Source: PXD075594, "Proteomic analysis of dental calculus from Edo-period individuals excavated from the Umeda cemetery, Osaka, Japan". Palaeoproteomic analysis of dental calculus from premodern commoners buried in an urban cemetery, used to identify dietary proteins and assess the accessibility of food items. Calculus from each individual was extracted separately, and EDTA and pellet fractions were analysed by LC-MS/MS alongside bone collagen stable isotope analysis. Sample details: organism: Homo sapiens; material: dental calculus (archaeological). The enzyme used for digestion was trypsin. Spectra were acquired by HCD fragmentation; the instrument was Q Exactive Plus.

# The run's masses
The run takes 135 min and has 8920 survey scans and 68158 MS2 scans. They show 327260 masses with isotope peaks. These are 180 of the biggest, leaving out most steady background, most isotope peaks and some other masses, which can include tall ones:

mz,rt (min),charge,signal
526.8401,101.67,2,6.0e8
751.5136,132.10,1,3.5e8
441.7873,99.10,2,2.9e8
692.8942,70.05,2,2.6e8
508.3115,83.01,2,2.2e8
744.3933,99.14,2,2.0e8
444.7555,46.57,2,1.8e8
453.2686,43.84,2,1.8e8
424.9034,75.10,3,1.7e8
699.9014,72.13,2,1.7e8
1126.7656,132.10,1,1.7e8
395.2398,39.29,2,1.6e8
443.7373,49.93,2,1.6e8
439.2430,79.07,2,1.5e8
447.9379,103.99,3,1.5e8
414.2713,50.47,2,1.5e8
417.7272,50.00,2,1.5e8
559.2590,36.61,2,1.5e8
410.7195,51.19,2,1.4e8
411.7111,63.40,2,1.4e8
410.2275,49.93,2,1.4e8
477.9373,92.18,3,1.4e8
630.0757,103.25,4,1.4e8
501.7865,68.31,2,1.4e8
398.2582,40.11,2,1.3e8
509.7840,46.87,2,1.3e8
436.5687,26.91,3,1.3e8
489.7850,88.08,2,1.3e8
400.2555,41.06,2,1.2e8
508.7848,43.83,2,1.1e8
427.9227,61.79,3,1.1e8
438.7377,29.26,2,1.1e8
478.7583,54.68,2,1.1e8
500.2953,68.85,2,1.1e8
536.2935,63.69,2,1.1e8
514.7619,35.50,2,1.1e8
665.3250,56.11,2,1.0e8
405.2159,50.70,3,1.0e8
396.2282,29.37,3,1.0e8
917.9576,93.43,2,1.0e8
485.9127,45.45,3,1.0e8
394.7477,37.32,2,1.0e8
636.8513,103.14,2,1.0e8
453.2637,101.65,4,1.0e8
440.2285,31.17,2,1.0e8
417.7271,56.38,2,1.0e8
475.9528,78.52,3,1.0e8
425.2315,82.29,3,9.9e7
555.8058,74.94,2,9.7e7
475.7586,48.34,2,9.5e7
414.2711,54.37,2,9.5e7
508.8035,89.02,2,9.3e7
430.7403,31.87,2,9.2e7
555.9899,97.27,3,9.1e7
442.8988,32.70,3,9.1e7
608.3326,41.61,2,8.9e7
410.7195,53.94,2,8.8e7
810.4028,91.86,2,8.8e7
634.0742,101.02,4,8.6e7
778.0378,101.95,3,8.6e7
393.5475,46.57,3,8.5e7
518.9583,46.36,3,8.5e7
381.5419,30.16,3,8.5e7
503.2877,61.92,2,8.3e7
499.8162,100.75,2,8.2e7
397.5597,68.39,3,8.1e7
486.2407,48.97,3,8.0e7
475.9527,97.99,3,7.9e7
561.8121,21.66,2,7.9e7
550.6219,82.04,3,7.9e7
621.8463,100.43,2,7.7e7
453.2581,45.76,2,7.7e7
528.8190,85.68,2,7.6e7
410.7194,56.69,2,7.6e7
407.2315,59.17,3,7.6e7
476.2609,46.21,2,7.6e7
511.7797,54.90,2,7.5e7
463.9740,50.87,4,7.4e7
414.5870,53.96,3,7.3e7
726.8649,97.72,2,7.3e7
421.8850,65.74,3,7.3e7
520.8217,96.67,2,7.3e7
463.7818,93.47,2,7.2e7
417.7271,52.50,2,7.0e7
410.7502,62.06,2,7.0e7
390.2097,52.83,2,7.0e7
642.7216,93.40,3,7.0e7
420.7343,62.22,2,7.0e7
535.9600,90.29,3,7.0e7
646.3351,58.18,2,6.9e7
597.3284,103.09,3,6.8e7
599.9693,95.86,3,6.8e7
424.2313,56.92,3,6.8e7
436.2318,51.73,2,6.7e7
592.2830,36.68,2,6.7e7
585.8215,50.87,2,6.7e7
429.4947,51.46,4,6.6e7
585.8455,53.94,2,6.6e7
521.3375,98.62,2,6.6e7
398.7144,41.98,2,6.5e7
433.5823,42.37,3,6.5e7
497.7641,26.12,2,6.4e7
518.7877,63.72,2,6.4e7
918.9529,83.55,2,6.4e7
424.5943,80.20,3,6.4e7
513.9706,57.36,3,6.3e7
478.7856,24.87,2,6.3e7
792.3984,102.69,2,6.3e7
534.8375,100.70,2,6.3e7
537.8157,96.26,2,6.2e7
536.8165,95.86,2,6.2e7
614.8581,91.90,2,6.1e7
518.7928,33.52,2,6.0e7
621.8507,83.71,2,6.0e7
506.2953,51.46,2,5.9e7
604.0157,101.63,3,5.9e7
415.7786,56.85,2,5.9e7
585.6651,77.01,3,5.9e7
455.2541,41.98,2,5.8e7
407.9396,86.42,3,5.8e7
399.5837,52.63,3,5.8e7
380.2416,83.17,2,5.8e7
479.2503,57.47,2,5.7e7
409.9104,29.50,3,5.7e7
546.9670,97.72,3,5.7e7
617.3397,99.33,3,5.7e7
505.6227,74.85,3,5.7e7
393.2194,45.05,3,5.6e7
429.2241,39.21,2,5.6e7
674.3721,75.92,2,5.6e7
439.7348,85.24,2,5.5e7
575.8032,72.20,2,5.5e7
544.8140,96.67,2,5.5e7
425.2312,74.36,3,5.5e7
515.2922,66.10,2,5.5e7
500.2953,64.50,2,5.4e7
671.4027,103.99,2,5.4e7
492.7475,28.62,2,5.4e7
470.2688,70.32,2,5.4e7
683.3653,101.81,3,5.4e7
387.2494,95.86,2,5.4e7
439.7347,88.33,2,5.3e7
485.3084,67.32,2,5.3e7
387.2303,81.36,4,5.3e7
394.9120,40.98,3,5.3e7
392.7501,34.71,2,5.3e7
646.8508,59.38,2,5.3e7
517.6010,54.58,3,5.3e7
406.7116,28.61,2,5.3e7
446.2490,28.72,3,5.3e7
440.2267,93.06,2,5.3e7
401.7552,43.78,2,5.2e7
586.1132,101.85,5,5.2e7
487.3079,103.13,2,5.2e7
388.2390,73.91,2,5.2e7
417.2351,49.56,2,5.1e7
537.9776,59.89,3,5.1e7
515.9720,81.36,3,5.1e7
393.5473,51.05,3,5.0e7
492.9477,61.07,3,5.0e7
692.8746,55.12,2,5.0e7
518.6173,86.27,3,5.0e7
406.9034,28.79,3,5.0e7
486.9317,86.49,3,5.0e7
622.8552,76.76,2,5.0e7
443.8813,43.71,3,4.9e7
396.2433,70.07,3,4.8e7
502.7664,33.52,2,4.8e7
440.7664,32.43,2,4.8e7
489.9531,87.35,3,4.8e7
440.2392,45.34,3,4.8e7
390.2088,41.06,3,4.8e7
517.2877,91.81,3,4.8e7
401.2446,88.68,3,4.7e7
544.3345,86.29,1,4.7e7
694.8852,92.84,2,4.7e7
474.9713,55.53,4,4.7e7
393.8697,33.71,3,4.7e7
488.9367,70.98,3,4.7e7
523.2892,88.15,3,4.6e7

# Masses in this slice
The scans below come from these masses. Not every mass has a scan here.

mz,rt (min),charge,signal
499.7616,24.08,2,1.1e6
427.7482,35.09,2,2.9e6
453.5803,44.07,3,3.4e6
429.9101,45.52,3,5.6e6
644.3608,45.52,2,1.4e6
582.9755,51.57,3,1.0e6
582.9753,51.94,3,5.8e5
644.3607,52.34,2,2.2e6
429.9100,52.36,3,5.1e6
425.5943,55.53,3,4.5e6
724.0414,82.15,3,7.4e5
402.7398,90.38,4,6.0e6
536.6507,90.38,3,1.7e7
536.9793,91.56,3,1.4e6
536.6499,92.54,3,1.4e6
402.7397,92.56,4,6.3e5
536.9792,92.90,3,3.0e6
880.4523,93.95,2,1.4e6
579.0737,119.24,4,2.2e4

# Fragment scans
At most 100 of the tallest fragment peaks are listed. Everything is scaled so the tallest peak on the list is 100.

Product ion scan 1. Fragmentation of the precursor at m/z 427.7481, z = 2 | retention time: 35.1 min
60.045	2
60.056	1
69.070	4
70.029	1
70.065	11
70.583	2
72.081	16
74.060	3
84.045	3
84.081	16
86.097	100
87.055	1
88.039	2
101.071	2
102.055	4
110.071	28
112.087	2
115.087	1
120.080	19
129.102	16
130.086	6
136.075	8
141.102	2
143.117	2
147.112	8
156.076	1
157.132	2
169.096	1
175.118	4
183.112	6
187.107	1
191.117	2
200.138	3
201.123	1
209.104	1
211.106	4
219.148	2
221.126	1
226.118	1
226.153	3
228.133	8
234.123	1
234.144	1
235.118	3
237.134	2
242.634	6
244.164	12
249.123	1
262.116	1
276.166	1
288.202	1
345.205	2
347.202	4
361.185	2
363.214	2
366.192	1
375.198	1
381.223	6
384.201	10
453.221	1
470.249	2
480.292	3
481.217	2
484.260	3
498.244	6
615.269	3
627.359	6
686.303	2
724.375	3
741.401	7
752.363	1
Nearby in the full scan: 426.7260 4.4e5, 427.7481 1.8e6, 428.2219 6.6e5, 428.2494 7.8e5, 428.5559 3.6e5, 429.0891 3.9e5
Ion assignments: 147.112 (y1); 244.164 (y2); 381.223 (y3); 480.292 (y4); 627.359 (y5); 741.401 (y6); 228.133 (b2); 375.198 (b3); 129.102 (y1-H2O); 130.086 (y1-NH3); 226.153 (y2-H2O); 363.214 (y3-H2O); 724.375 (y6-NH3); 211.106 (b2-NH3); 200.138 (a2); 234.123 (internal NF-CO); 235.118 (internal HP); 237.134 (internal VH); 262.116 (internal NF); 361.185 (internal NFV); 384.201 (internal FVH); 498.244 (internal NFVH); 70.065 (imm P); 72.081 (imm V); 84.081 (imm K-NH3); 86.097 (imm L/I); 87.055 (imm N); 110.071 (imm H); 120.080 (imm F)
Plausible peptides:
* INFVHPK 99%
Apparently also in the isolation window: DRVEDALHATR (3+), giving 175.118 (y1); 276.166 (y2); 347.202 (y3); 484.260 (y4); 615.269 (b5); 686.303 (b6)

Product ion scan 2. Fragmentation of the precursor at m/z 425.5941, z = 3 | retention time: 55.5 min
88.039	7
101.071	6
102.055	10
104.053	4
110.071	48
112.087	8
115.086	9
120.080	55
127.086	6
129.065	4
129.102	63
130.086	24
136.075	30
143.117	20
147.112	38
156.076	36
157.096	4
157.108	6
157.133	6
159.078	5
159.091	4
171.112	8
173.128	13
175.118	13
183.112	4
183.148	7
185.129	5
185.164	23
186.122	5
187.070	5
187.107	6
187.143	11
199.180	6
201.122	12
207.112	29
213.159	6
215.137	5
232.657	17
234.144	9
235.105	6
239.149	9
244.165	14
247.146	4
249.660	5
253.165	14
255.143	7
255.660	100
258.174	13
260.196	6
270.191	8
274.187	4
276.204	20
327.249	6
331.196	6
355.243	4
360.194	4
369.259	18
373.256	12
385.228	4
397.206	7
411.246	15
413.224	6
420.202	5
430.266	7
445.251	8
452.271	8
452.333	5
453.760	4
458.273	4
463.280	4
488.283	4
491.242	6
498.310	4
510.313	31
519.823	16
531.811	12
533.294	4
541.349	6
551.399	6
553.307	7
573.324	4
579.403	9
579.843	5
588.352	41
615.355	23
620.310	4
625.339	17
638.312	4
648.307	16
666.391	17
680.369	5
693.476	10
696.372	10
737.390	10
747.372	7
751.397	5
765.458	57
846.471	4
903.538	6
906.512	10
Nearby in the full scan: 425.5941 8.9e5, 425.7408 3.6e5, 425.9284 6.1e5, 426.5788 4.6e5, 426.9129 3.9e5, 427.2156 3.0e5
Ion assignments: 156.076 (y1); 255.143 (y2); 411.246 (y3); 510.313 (y4); 255.660 (y4^2+); 625.339 (y5); 696.372 (y6); 906.512 (y8); 453.760 (y8^2+); 531.811 (y9^2+); 588.352 (y10^2+); 213.159 (b2); 369.259 (b3); 765.458 (b7); 247.146 (y4-NH3^2+); 445.251 (y8-NH3^2+); 579.843 (y10-NH3^2+); 185.164 (a2); 355.243 (internal VRV); 397.206 (internal PLAD); 88.039 (imm D); 110.071 (imm H); 112.087 (imm R-NH3)
Plausible peptides:
* VLRPLADVRVH 99%

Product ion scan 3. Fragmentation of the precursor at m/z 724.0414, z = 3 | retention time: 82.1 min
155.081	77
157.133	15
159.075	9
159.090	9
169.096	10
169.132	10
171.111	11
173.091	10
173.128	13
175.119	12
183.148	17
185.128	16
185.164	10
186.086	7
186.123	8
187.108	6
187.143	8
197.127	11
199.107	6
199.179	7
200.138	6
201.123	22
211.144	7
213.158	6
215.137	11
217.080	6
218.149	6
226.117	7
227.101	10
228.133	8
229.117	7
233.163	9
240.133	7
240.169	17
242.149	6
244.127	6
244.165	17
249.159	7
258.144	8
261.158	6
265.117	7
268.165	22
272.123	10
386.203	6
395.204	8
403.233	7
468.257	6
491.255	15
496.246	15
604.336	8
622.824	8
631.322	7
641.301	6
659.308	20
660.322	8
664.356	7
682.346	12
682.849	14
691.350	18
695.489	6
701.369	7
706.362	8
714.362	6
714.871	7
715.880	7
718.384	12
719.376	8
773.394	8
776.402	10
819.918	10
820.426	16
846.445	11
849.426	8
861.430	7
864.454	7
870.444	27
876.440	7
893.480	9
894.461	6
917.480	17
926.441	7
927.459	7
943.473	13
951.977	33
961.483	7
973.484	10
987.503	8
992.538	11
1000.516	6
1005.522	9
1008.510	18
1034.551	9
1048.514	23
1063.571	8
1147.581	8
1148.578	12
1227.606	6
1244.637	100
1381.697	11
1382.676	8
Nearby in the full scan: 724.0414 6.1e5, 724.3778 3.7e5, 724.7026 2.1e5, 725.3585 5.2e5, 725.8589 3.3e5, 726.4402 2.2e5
Ion assignments: 175.119 (y1); 491.255 (y5); 604.336 (y6); 718.384 (y7); 846.445 (y8); 917.480 (y9); 1048.514 (y10); 1147.581 (y11); 1244.637 (y12); 622.824 (y12^2+); 1381.697 (y13); 691.350 (y13^2+); 776.402 (y15^2+); 819.918 (y16^2+); 870.444 (y17^2+); 951.977 (y18^2+); 1008.510 (y19^2+); 155.081 (b2); 268.165 (b3); 1227.606 (y12-NH3); 682.346 (y13-H2O^2+); 682.849 (y13-NH3^2+); 861.430 (y17-H2O^2+); 943.473 (y18-NH3^2+); 1005.522 (b10-H2O); 240.169 (a3); 159.075 (internal GT); 169.132 (internal PV-CO); 171.111 (internal GI); 183.148 (internal PI-CO); 197.127 (internal PV); 200.138 (internal NL-CO); 211.144 (internal PI); 228.133 (internal NL); 240.133 (internal SGI-H2O); 258.144 (internal SGI); 265.117 (internal YT); 386.203 (internal NLGT); 395.204 (internal SGIH); 641.301 (internal PVMAQN); 820.426 (y16^2+ M+1)
Plausible peptides:
* GPIYTSGIHPVMAQNLGTSAR 99%

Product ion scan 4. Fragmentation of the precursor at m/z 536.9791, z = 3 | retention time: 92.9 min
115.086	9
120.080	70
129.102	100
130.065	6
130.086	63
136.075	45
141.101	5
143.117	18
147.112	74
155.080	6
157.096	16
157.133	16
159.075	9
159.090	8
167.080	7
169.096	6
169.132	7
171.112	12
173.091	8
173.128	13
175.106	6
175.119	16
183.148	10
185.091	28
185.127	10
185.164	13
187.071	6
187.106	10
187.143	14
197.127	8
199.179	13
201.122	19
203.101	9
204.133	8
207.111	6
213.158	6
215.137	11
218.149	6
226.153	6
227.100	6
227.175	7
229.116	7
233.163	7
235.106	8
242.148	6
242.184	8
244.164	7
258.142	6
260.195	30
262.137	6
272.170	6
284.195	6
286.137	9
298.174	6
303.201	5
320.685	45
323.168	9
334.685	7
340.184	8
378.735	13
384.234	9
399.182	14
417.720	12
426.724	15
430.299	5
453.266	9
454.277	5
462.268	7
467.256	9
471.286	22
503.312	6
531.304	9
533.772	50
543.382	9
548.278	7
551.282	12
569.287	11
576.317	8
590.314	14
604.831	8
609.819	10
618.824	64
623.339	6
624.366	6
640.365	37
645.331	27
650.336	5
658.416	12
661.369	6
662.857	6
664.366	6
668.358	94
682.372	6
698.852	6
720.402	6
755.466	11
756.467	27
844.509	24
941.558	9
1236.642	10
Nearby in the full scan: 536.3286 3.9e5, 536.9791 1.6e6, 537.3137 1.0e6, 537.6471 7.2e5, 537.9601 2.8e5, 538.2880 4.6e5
Ion assignments: 147.112 (y1); 260.195 (y2); 187.143 (y3^2+); 430.299 (y4); 543.382 (y5); 658.416 (y6); 844.509 (y8); 941.558 (y9); 471.286 (y9^2+); 384.234 (b4); 531.304 (b5); 668.358 (b6); 334.685 (b6^2+); 426.724 (b8^2+); 533.772 (b10^2+); 590.314 (b11^2+); 1236.642 (b12); 618.824 (b12^2+); 129.102 (y1-H2O); 130.086 (y1-NH3); 242.184 (y2-H2O); 604.831 (y11-NH3^2+); 417.720 (b8-H2O^2+); 467.256 (b9-H2O^2+); 609.819 (b12-H2O^2+); 640.365 (a6); 143.117 (internal GL-CO); 157.096 (internal PS-CO); 167.080 (internal PS-H2O); 169.096 (internal SV-H2O); 171.112 (internal GL); 185.091 (internal PS); 187.106 (internal SV); 199.179 (internal II-CO); 201.122 (internal N(deam)L-CO); 227.175 (internal II); 229.116 (internal N(deam)L); 284.195 (internal LGI); 286.137 (internal N(deam)LG); 569.287 (internal PSVN(deam)LG); 120.080 (imm F)
Plausible peptides:
* GGLRFHPSVN(deam)LGIIK 99%

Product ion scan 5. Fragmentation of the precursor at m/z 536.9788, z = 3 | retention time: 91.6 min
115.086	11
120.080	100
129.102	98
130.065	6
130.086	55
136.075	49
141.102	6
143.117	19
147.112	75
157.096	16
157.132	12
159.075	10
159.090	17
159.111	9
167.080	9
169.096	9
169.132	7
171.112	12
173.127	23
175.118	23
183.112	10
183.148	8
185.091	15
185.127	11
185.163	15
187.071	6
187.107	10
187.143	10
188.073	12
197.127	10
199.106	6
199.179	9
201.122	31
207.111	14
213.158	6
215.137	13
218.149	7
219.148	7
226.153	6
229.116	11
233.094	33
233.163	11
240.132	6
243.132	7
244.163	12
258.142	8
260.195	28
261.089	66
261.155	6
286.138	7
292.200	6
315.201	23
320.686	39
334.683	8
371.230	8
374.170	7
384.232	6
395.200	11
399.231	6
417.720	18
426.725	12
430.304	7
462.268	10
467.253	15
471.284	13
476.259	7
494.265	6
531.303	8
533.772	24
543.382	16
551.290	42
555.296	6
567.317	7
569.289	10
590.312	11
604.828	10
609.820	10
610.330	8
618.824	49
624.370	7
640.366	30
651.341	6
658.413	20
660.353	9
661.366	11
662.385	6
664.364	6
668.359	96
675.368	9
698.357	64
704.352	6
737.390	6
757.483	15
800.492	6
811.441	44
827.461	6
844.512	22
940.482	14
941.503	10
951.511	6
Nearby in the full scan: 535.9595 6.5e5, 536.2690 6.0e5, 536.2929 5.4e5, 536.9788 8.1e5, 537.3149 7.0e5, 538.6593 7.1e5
The same precursor as scan 4. The peaks in common include scan 4's y1, y2, y3^2+, y4, y5, y6, y8 and y9^2+.
Ion assignments: 147.112 (y1); 260.195 (y2); 187.143 (y3^2+); 430.304 (y4); 543.382 (y5); 658.413 (y6); 757.483 (y7); 844.512 (y8); 471.284 (y9^2+); 384.232 (b4); 531.303 (b5); 668.359 (b6); 334.683 (b6^2+); 426.725 (b8^2+); 951.511 (b9); 476.259 (b9^2+); 533.772 (b10^2+); 590.312 (b11^2+); 618.824 (b12^2+); 675.368 (b13^2+); 129.102 (y1-H2O); 130.086 (y1-NH3); 604.828 (y11-NH3^2+); 651.341 (b6-NH3); 417.720 (b8-H2O^2+); 467.253 (b9-H2O^2+); 609.820 (b12-H2O^2+); 640.366 (a6); 286.138 (internal N(deam)LG); 569.289 (internal PSVN(deam)LG); 120.080 (imm F)
Plausible peptides:
* GGLRFHPSVN(deam)LGIIK 99%

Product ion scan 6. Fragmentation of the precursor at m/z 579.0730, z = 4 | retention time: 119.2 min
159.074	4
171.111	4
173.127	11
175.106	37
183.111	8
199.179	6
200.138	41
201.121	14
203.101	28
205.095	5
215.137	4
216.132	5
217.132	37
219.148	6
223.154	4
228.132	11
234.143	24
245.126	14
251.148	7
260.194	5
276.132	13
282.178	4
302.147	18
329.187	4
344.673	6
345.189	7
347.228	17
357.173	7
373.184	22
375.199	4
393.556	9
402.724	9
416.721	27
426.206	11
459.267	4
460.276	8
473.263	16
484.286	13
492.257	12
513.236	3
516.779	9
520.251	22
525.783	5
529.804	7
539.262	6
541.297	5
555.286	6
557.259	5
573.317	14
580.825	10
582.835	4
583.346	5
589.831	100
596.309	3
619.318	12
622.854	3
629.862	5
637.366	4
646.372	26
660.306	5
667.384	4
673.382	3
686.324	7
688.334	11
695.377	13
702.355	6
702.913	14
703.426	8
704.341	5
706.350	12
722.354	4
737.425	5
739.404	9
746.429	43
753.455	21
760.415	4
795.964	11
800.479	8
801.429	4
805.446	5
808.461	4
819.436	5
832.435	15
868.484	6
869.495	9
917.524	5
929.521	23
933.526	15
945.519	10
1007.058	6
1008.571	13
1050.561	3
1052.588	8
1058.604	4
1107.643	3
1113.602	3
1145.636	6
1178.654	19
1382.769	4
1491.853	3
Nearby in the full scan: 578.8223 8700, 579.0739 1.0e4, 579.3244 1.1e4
Ion assignments: 234.143 (y2); 347.228 (y3); 484.286 (y4); 583.346 (y5); 753.455 (y7); 868.484 (y8); 1178.654 (y11); 589.831 (y11^2+); 393.556 (y11^3+); 646.372 (y12^2+); 702.913 (y13^2+); 1491.853 (y14); 746.429 (y14^2+); 795.964 (y15^2+); 869.495 (y16^2+); 933.526 (y18^2+); 1007.058 (y19^2+); 203.101 (b2); 216.132 (y2-H2O); 580.825 (y11-H2O^2+); 637.366 (y12-H2O^2+); 737.425 (y14-H2O^2+); 704.341 (b7-H2O); 175.106 (a2); 276.132 (internal FGA); 302.147 (internal PFG); 373.184 (internal PFGA); 375.199 (internal GAFV); 426.206 (internal PGRD); 520.251 (internal PFGAF); 596.309 (internal PGRDGL); 619.318 (internal PFGAFV)
Plausible peptides:
* TTPFGAFVSLLPGRDGLVHISK isolated at M+1 99%

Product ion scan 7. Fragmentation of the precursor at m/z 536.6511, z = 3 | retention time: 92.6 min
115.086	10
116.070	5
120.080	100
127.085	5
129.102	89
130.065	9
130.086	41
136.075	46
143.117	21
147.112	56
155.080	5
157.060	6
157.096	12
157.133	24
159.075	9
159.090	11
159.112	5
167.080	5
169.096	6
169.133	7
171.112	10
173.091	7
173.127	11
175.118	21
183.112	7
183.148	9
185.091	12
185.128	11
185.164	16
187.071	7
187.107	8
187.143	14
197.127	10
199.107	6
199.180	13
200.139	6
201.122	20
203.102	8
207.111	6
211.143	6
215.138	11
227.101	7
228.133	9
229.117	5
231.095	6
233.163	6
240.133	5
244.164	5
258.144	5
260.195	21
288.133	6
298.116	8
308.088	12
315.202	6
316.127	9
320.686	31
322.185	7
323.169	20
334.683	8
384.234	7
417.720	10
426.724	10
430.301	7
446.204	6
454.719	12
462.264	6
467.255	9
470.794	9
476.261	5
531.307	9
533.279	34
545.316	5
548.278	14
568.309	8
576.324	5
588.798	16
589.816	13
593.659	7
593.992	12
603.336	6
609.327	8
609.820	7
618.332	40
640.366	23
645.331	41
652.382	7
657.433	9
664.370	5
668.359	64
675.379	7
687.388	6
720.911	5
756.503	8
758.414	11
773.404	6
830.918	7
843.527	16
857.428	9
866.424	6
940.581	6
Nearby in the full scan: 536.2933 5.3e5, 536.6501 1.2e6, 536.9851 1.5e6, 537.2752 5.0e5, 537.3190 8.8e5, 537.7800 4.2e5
Against scan 5, the neutral mass is about 0.98 Da lighter. Shared peaks include that scan's b6, b6^2+, b8^2+, b9^2+, y1, y2, y3^2+ and y4. Moved by the same mass, divided by the ion's charge: scan 5's b10^2+ to 533.279, b11^2+ to 589.816, b12^2+ to 618.332, y6 to 657.433, y7 to 756.503.
Ion assignments: 147.112 (y1); 260.195 (y2); 187.143 (y3^2+); 430.301 (y4); 657.433 (y6); 756.503 (y7); 843.527 (y8); 940.581 (y9); 470.794 (y9^2+); 228.133 (b3); 384.234 (b4); 531.307 (b5); 668.359 (b6); 334.683 (b6^2+); 426.724 (b8^2+); 476.261 (b9^2+); 533.279 (b10^2+); 589.816 (b11^2+); 618.332 (b12^2+); 129.102 (y1-H2O); 130.086 (y1-NH3); 417.720 (b8-H2O^2+); 467.255 (b9-H2O^2+); 609.327 (b12-H2O^2+); 609.820 (b12-NH3^2+); 200.139 (a3); 640.366 (a6); 568.309 (internal PSVNLG); 120.080 (imm F)
Plausible peptides:
* GGLRFHPSVNLGIIK 99%

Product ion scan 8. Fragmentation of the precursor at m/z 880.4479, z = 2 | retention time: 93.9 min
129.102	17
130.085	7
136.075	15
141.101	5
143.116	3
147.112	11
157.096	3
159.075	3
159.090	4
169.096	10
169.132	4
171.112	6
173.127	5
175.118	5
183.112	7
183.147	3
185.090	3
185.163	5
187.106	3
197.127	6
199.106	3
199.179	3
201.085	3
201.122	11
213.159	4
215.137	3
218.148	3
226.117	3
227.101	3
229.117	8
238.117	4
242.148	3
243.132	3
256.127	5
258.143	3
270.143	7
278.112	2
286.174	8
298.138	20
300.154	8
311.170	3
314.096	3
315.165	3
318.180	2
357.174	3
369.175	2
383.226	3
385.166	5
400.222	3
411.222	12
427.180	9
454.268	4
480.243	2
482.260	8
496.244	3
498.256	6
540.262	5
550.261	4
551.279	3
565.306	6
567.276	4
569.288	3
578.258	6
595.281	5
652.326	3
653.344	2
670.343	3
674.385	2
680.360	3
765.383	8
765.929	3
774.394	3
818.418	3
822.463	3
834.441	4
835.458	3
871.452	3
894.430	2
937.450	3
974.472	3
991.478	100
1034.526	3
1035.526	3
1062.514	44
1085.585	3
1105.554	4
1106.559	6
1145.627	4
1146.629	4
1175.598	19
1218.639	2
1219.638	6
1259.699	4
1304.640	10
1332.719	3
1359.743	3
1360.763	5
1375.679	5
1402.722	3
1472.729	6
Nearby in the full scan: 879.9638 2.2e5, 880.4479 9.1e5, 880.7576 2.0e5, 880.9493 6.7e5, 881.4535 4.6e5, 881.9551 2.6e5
Ion assignments: 175.118 (y1); 565.306 (y5); 765.383 (y7); 894.430 (y8); 991.478 (y9); 496.244 (y9^2+); 1062.514 (y10); 1175.598 (y11); 1304.640 (y12); 1375.679 (y13); 1472.729 (y14); 201.122 (b2); 183.112 (b2-H2O); 270.143 (b3-H2O); 567.276 (b6-H2O); 680.360 (b7-H2O); 173.127 (a2); 141.101 (internal PA-CO); 157.096 (internal SP-CO); 169.096 (internal PA); 185.090 (internal SP); 199.106 (internal PE-CO); 201.085 (internal AE); 215.137 (internal EL-CO); 227.101 (internal PE); 238.117 (internal SPA-H2O); 243.132 (internal EL); 256.127 (internal SPA); 298.138 (internal PAE); 357.174 (internal TSPA); 369.175 (internal APEA); 385.166 (internal SPAE); 411.222 (internal PAEL); 427.180 (internal PEAE); 482.260 (internal PAELA)
Plausible peptides:
* VTSPAELAPEAEAFTAR 99%

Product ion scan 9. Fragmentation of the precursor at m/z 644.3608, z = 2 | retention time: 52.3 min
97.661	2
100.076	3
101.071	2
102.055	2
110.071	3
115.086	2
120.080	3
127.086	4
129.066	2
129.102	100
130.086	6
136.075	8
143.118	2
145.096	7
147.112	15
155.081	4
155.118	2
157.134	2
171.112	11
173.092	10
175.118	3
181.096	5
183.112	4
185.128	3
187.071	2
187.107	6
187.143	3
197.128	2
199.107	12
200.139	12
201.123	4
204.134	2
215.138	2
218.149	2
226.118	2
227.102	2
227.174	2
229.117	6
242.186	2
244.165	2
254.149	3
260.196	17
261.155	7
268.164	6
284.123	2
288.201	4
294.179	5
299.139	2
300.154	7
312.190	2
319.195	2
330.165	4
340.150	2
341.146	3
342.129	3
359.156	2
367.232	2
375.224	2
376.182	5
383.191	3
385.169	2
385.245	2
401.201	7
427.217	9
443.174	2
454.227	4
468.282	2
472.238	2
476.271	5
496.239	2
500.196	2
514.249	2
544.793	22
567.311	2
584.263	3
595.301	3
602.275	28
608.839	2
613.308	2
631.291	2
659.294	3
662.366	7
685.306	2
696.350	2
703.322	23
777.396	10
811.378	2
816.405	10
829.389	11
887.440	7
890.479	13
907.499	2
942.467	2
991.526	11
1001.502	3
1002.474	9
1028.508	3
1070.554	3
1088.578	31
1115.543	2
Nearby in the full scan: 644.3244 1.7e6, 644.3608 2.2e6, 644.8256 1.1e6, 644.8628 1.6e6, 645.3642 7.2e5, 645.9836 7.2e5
Ion assignments: 147.112 (y1); 260.196 (y2); 375.224 (y3); 476.271 (y4); 662.366 (y6); 777.396 (y7); 890.479 (y8); 991.526 (y9); 1088.578 (y10); 544.793 (y10^2+); 608.839 (y11^2+); 200.139 (b2); 129.102 (y1-H2O); 130.086 (y1-NH3); 242.186 (y2-H2O); 183.112 (b2-NH3); 696.350 (b7-NH3); 294.179 (internal PTI-H2O); 312.190 (internal PTI); 330.165 (internal TID); 427.217 (internal PTID); 514.249 (internal PTIDS)
Plausible peptides:
* AKPTIDSVTDIK 99%
Apparently also in the isolation window: ATLDAITPEDGGK (2+), giving 173.092 (b2); 204.134 (y2); 261.155 (y3); 376.182 (y4); 401.201 (b4); 472.238 (b5); 602.275 (y6); 703.322 (y7); 816.405 (y8); 887.440 (y9); 1002.474 (y10)

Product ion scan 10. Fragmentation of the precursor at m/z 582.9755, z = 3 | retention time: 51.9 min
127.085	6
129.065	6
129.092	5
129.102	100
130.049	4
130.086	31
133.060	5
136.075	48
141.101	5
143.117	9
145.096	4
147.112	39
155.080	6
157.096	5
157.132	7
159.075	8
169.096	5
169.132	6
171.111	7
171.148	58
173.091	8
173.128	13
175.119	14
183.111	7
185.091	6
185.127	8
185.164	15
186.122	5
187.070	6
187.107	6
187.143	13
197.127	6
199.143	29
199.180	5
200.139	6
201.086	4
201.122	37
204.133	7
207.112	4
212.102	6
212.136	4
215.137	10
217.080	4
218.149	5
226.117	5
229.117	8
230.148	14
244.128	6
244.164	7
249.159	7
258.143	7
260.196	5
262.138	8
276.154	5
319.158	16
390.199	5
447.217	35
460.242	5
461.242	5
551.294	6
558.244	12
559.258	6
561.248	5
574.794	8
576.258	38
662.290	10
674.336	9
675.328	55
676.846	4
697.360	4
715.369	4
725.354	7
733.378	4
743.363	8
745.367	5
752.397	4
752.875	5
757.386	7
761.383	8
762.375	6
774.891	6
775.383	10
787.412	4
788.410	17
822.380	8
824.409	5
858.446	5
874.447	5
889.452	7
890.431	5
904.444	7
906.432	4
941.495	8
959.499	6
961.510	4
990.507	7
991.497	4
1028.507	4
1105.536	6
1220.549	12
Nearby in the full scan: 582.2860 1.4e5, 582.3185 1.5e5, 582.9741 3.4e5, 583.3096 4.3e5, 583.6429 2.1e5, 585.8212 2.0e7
Ion assignments: 147.112 (y1); 262.138 (y2); 319.158 (y3); 390.199 (y4); 447.217 (y5); 576.258 (y6); 675.328 (y7); 788.410 (y8); 889.452 (y9); 990.507 (y10); 1105.536 (y11); 1220.549 (y12); 725.354 (y14^2+); 774.891 (y15^2+); 199.143 (b2); 858.446 (b8); 959.499 (b9); 129.102 (y1-H2O); 130.086 (y1-NH3); 244.128 (y2-H2O); 558.244 (y6-H2O); 941.495 (b9-H2O); 171.148 (a2)
Plausible peptides:
* VVVTKDDTTLVEGAGDK 99%

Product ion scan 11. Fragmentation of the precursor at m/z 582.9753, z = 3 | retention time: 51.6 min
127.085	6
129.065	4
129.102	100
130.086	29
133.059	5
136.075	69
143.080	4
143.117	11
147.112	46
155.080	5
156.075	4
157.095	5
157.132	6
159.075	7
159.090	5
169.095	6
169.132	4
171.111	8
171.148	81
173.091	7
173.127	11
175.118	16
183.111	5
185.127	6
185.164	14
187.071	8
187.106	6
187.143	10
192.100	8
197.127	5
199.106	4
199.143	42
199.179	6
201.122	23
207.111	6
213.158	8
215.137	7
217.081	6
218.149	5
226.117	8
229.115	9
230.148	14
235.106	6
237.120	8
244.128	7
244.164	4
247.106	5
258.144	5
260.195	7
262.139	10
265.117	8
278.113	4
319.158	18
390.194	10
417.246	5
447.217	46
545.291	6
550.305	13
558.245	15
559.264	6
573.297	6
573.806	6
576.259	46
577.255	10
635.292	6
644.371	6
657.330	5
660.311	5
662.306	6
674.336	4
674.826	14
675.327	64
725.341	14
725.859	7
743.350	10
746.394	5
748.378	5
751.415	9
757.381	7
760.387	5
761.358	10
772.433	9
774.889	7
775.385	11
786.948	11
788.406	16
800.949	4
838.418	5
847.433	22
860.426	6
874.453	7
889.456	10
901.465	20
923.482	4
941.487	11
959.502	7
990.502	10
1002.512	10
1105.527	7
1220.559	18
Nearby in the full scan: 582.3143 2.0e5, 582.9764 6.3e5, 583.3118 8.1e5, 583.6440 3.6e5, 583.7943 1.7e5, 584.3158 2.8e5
Same precursor as scan 10 and at about the same time. The peaks in common include that scan's y6, y7, y8, y9, y10, y11, y12 and y15^2+.
Ion assignments: 147.112 (y1); 262.139 (y2); 319.158 (y3); 390.194 (y4); 447.217 (y5); 576.259 (y6); 675.327 (y7); 788.406 (y8); 889.456 (y9); 990.502 (y10); 1105.527 (y11); 1220.559 (y12); 674.826 (y13^2+); 774.889 (y15^2+); 199.143 (b2); 959.502 (b9); 129.102 (y1-H2O); 130.086 (y1-NH3); 244.128 (y2-H2O); 558.245 (y6-H2O); 941.487 (b9-H2O); 171.148 (a2); 129.065 (internal GA); 159.075 (internal EG-CO); 173.127 (internal VT-CO); 183.111 (internal VT-H2O); 185.164 (internal LV-CO); 187.071 (internal EG); 187.143 (internal TL-CO); 197.127 (internal TL-H2O); 201.122 (internal VT); 213.158 (internal LV); 215.137 (internal TL); 217.081 (internal DT); 229.115 (internal VE); 230.148 (internal TK); 775.385 (y15^2+ M+1)
Plausible peptides:
* VVVTKDDTTLVEGAGDK 99%

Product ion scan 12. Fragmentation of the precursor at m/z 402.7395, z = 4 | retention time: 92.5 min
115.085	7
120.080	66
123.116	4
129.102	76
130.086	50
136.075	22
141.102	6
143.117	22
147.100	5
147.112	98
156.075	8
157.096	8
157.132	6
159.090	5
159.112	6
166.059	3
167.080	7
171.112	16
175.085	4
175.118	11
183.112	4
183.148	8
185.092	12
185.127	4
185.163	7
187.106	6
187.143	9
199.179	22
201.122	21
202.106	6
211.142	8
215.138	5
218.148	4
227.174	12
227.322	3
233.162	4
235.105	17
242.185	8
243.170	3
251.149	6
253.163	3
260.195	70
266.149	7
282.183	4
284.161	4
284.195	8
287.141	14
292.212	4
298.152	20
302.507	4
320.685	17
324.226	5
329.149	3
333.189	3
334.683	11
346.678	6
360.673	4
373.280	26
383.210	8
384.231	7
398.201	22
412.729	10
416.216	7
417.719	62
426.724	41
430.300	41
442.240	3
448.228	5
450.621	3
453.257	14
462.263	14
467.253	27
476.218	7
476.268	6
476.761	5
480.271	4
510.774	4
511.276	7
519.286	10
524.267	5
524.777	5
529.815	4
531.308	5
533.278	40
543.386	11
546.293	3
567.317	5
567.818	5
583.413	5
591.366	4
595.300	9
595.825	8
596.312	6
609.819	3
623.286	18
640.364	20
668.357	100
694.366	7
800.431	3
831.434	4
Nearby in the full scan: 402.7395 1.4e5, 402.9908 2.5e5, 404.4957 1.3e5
Same neutral mass as scan 7, in a different charge state and at about the same time. The peaks in common include that scan's b6, b6^2+, b8^2+, b10^2+, y1, y2, y3^2+ and y4.
Ion assignments: 147.112 (y1); 260.195 (y2); 373.280 (y3); 187.143 (y3^2+); 430.300 (y4); 543.386 (y5); 384.231 (b4); 531.308 (b5); 266.149 (b5^2+); 668.357 (b6); 334.683 (b6^2+); 383.210 (b7^2+); 426.724 (b8^2+); 533.278 (b10^2+); 129.102 (y1-H2O); 130.086 (y1-NH3); 242.185 (y2-H2O); 243.170 (y2-NH3); 417.719 (b8-H2O^2+); 467.253 (b9-H2O^2+); 524.267 (b10-H2O^2+); 609.819 (b12-NH3^2+); 640.364 (a6); 143.117 (internal GL-CO); 157.096 (internal PS-CO); 159.112 (internal SV-CO); 167.080 (internal PS-H2O); 171.112 (internal GL); 185.092 (internal PS); 187.106 (internal SV); 199.179 (internal II-CO); 227.174 (internal II); 284.161 (internal PSV); 284.195 (internal LGI); 398.201 (internal PSVN); 120.080 (imm F)
Plausible peptides:
* GGLRFHPSVNLGIIK 99%

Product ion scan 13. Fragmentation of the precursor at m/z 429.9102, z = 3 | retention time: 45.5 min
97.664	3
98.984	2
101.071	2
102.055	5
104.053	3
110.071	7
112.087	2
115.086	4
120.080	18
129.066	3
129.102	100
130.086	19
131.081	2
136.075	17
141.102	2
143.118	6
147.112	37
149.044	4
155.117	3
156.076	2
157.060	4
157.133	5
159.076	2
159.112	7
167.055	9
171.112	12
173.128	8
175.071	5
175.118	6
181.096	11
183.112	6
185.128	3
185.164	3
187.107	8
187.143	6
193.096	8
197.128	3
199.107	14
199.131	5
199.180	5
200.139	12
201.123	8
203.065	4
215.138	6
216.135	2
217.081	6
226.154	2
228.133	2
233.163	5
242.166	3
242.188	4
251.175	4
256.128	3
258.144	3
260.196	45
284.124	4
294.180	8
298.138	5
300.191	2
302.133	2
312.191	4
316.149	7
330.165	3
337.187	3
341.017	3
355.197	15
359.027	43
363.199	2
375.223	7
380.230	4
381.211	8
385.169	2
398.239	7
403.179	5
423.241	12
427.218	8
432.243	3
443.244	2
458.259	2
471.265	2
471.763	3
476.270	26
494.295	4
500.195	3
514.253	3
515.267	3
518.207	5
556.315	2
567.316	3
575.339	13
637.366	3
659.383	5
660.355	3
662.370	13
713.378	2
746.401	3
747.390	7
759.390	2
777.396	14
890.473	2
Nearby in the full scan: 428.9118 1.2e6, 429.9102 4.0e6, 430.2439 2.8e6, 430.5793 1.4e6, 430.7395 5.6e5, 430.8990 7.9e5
Same neutral mass as scan 9, in a different charge state, but 7 min earlier. Recurring here: scan 9's b2, y1, y2, y3, y4, y6, y7 and y8.
Ion assignments: 147.112 (y1); 260.196 (y2); 375.223 (y3); 476.270 (y4); 575.339 (y5); 662.370 (y6); 777.396 (y7); 890.473 (y8); 200.139 (b2); 398.239 (b4); 713.378 (b7); 129.102 (y1-H2O); 130.086 (y1-NH3); 242.188 (y2-H2O); 458.259 (y4-H2O); 759.390 (y7-H2O); 183.112 (b2-NH3); 380.230 (b4-H2O); 381.211 (b4-NH3); 494.295 (b5-NH3); 284.124 (internal DSV-H2O); 294.180 (internal PTI-H2O); 298.138 (internal IDS-H2O); 302.133 (internal DSV); 312.191 (internal PTI); 316.149 (internal IDS); 330.165 (internal TID); 403.179 (internal DSVT); 427.218 (internal PTID); 514.253 (internal PTIDS)
Plausible peptides:
* AKPTIDSVTDIK 99%

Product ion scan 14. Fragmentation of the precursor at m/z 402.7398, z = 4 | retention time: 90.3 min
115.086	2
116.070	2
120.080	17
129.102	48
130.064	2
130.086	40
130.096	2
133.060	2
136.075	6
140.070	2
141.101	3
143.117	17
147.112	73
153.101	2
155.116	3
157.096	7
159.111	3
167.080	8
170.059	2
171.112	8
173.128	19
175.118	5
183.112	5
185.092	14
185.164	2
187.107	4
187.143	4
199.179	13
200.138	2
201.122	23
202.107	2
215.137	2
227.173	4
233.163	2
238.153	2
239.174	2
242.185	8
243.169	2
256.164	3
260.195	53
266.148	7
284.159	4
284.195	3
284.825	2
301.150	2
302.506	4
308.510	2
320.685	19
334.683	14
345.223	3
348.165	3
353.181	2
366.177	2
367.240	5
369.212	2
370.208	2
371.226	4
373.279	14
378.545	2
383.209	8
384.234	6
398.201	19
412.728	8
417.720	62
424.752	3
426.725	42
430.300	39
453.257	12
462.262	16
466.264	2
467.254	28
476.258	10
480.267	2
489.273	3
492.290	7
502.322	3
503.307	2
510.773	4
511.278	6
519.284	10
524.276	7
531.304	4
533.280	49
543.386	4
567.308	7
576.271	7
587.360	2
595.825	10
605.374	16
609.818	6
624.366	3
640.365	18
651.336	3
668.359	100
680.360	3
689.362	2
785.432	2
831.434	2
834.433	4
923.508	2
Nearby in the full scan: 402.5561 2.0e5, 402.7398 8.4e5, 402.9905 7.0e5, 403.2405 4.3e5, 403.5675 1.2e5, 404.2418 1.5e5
Same precursor as scan 12, but 2 min earlier. Shared peaks include that scan's b8^2+, b10^2+, y1, y2, y3, y3^2+, y4 and y5.
Ion assignments: 147.112 (y1); 260.195 (y2); 373.279 (y3); 187.143 (y3^2+); 430.300 (y4); 543.386 (y5); 384.234 (b4); 531.304 (b5); 668.359 (b6); 334.683 (b6^2+); 383.209 (b7^2+); 426.725 (b8^2+); 476.258 (b9^2+); 533.280 (b10^2+); 129.102 (y1-H2O); 130.086 (y1-NH3); 242.185 (y2-H2O); 243.169 (y2-NH3); 651.336 (b6-NH3); 834.433 (b8-H2O); 417.720 (b8-H2O^2+); 467.254 (b9-H2O^2+); 524.276 (b10-H2O^2+); 609.818 (b12-NH3^2+); 200.138 (a3); 503.307 (a5); 640.365 (a6); 143.117 (internal GL-CO); 157.096 (internal PS-CO); 159.111 (internal SV-CO); 167.080 (internal PS-H2O); 171.112 (internal GL); 185.092 (internal PS); 187.107 (internal SV); 199.179 (internal II-CO); 227.173 (internal II); 266.148 (internal PSV-H2O); 284.159 (internal PSV); 284.195 (internal LGI); 301.150 (internal SVN); 398.201 (internal PSVN); 120.080 (imm F)
Plausible peptides:
* GGLRFHPSVNLGIIK 99%

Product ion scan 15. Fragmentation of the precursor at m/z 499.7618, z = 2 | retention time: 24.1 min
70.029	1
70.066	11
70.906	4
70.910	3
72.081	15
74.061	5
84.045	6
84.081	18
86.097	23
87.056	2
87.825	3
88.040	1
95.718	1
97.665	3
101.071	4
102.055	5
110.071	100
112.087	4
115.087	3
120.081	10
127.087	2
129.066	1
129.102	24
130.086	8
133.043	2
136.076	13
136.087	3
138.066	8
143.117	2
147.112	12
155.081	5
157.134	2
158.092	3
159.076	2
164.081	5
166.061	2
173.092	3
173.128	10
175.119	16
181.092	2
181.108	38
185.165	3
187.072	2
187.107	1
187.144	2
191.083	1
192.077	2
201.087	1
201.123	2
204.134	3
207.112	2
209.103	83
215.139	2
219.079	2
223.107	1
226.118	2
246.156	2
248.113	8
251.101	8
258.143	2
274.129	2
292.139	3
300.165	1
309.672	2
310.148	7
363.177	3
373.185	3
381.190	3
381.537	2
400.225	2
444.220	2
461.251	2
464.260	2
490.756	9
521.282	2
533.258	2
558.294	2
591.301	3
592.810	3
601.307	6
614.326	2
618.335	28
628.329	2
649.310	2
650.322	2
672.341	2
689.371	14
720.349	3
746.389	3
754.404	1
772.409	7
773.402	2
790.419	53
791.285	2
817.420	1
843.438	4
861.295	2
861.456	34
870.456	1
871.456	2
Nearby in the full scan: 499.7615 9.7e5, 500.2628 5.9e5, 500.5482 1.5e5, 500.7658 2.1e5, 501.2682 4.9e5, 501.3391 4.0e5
Ion assignments: 175.119 (y1); 246.156 (y2); 464.260 (y4); 521.282 (y5); 618.335 (y6); 309.672 (y6^2+); 689.371 (y7); 790.419 (y8); 861.456 (y9); 209.103 (b2); 310.148 (b3); 381.190 (b4); 158.092 (y1-NH3); 300.165 (y3-NH3); 601.307 (y6-NH3); 672.341 (y7-NH3); 772.409 (y8-H2O); 843.438 (y9-H2O); 292.139 (b3-H2O); 363.177 (b4-H2O); 181.108 (a2); 490.756 (parent-H2O^2+); 127.087 (internal PG-CO); 155.081 (internal PG); 173.092 (internal AT); 226.118 (internal APG); 373.185 (internal APGF); 444.220 (internal PGFAA); 70.066 (imm P); 74.061 (imm T); 110.071 (imm H); 112.087 (imm R-NH3); 120.081 (imm F)
Plausible peptides:
* HATAPGFAAR 99%

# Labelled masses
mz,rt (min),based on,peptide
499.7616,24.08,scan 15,HATAPGFAAR
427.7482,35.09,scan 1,INFVHPK
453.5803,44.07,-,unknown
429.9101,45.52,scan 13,AKPTIDSVTDIK
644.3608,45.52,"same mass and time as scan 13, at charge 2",AKPTIDSVTDIK
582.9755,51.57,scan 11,VVVTKDDTTLVEGAGDK
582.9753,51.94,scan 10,VVVTKDDTTLVEGAGDK
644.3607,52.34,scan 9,AKPTIDSVTDIK
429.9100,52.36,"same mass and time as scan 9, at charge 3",AKPTIDSVTDIK
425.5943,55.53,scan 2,VLRPLADVRVH
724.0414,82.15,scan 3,GPIYTSGIHPVMAQNLGTSAR
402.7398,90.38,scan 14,GGLRFHPSVNLGIIK
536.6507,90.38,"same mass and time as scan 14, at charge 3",GGLRFHPSVNLGIIK
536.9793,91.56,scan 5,GGLRFHPSVN(deam)LGIIK
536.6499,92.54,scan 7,GGLRFHPSVNLGIIK
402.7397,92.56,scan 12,GGLRFHPSVNLGIIK
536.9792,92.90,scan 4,GGLRFHPSVN(deam)LGIIK
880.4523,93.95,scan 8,VTSPAELAPEAEAFTAR
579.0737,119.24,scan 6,TTPFGAFVSLLPGRDGLVHISK isolated at M+1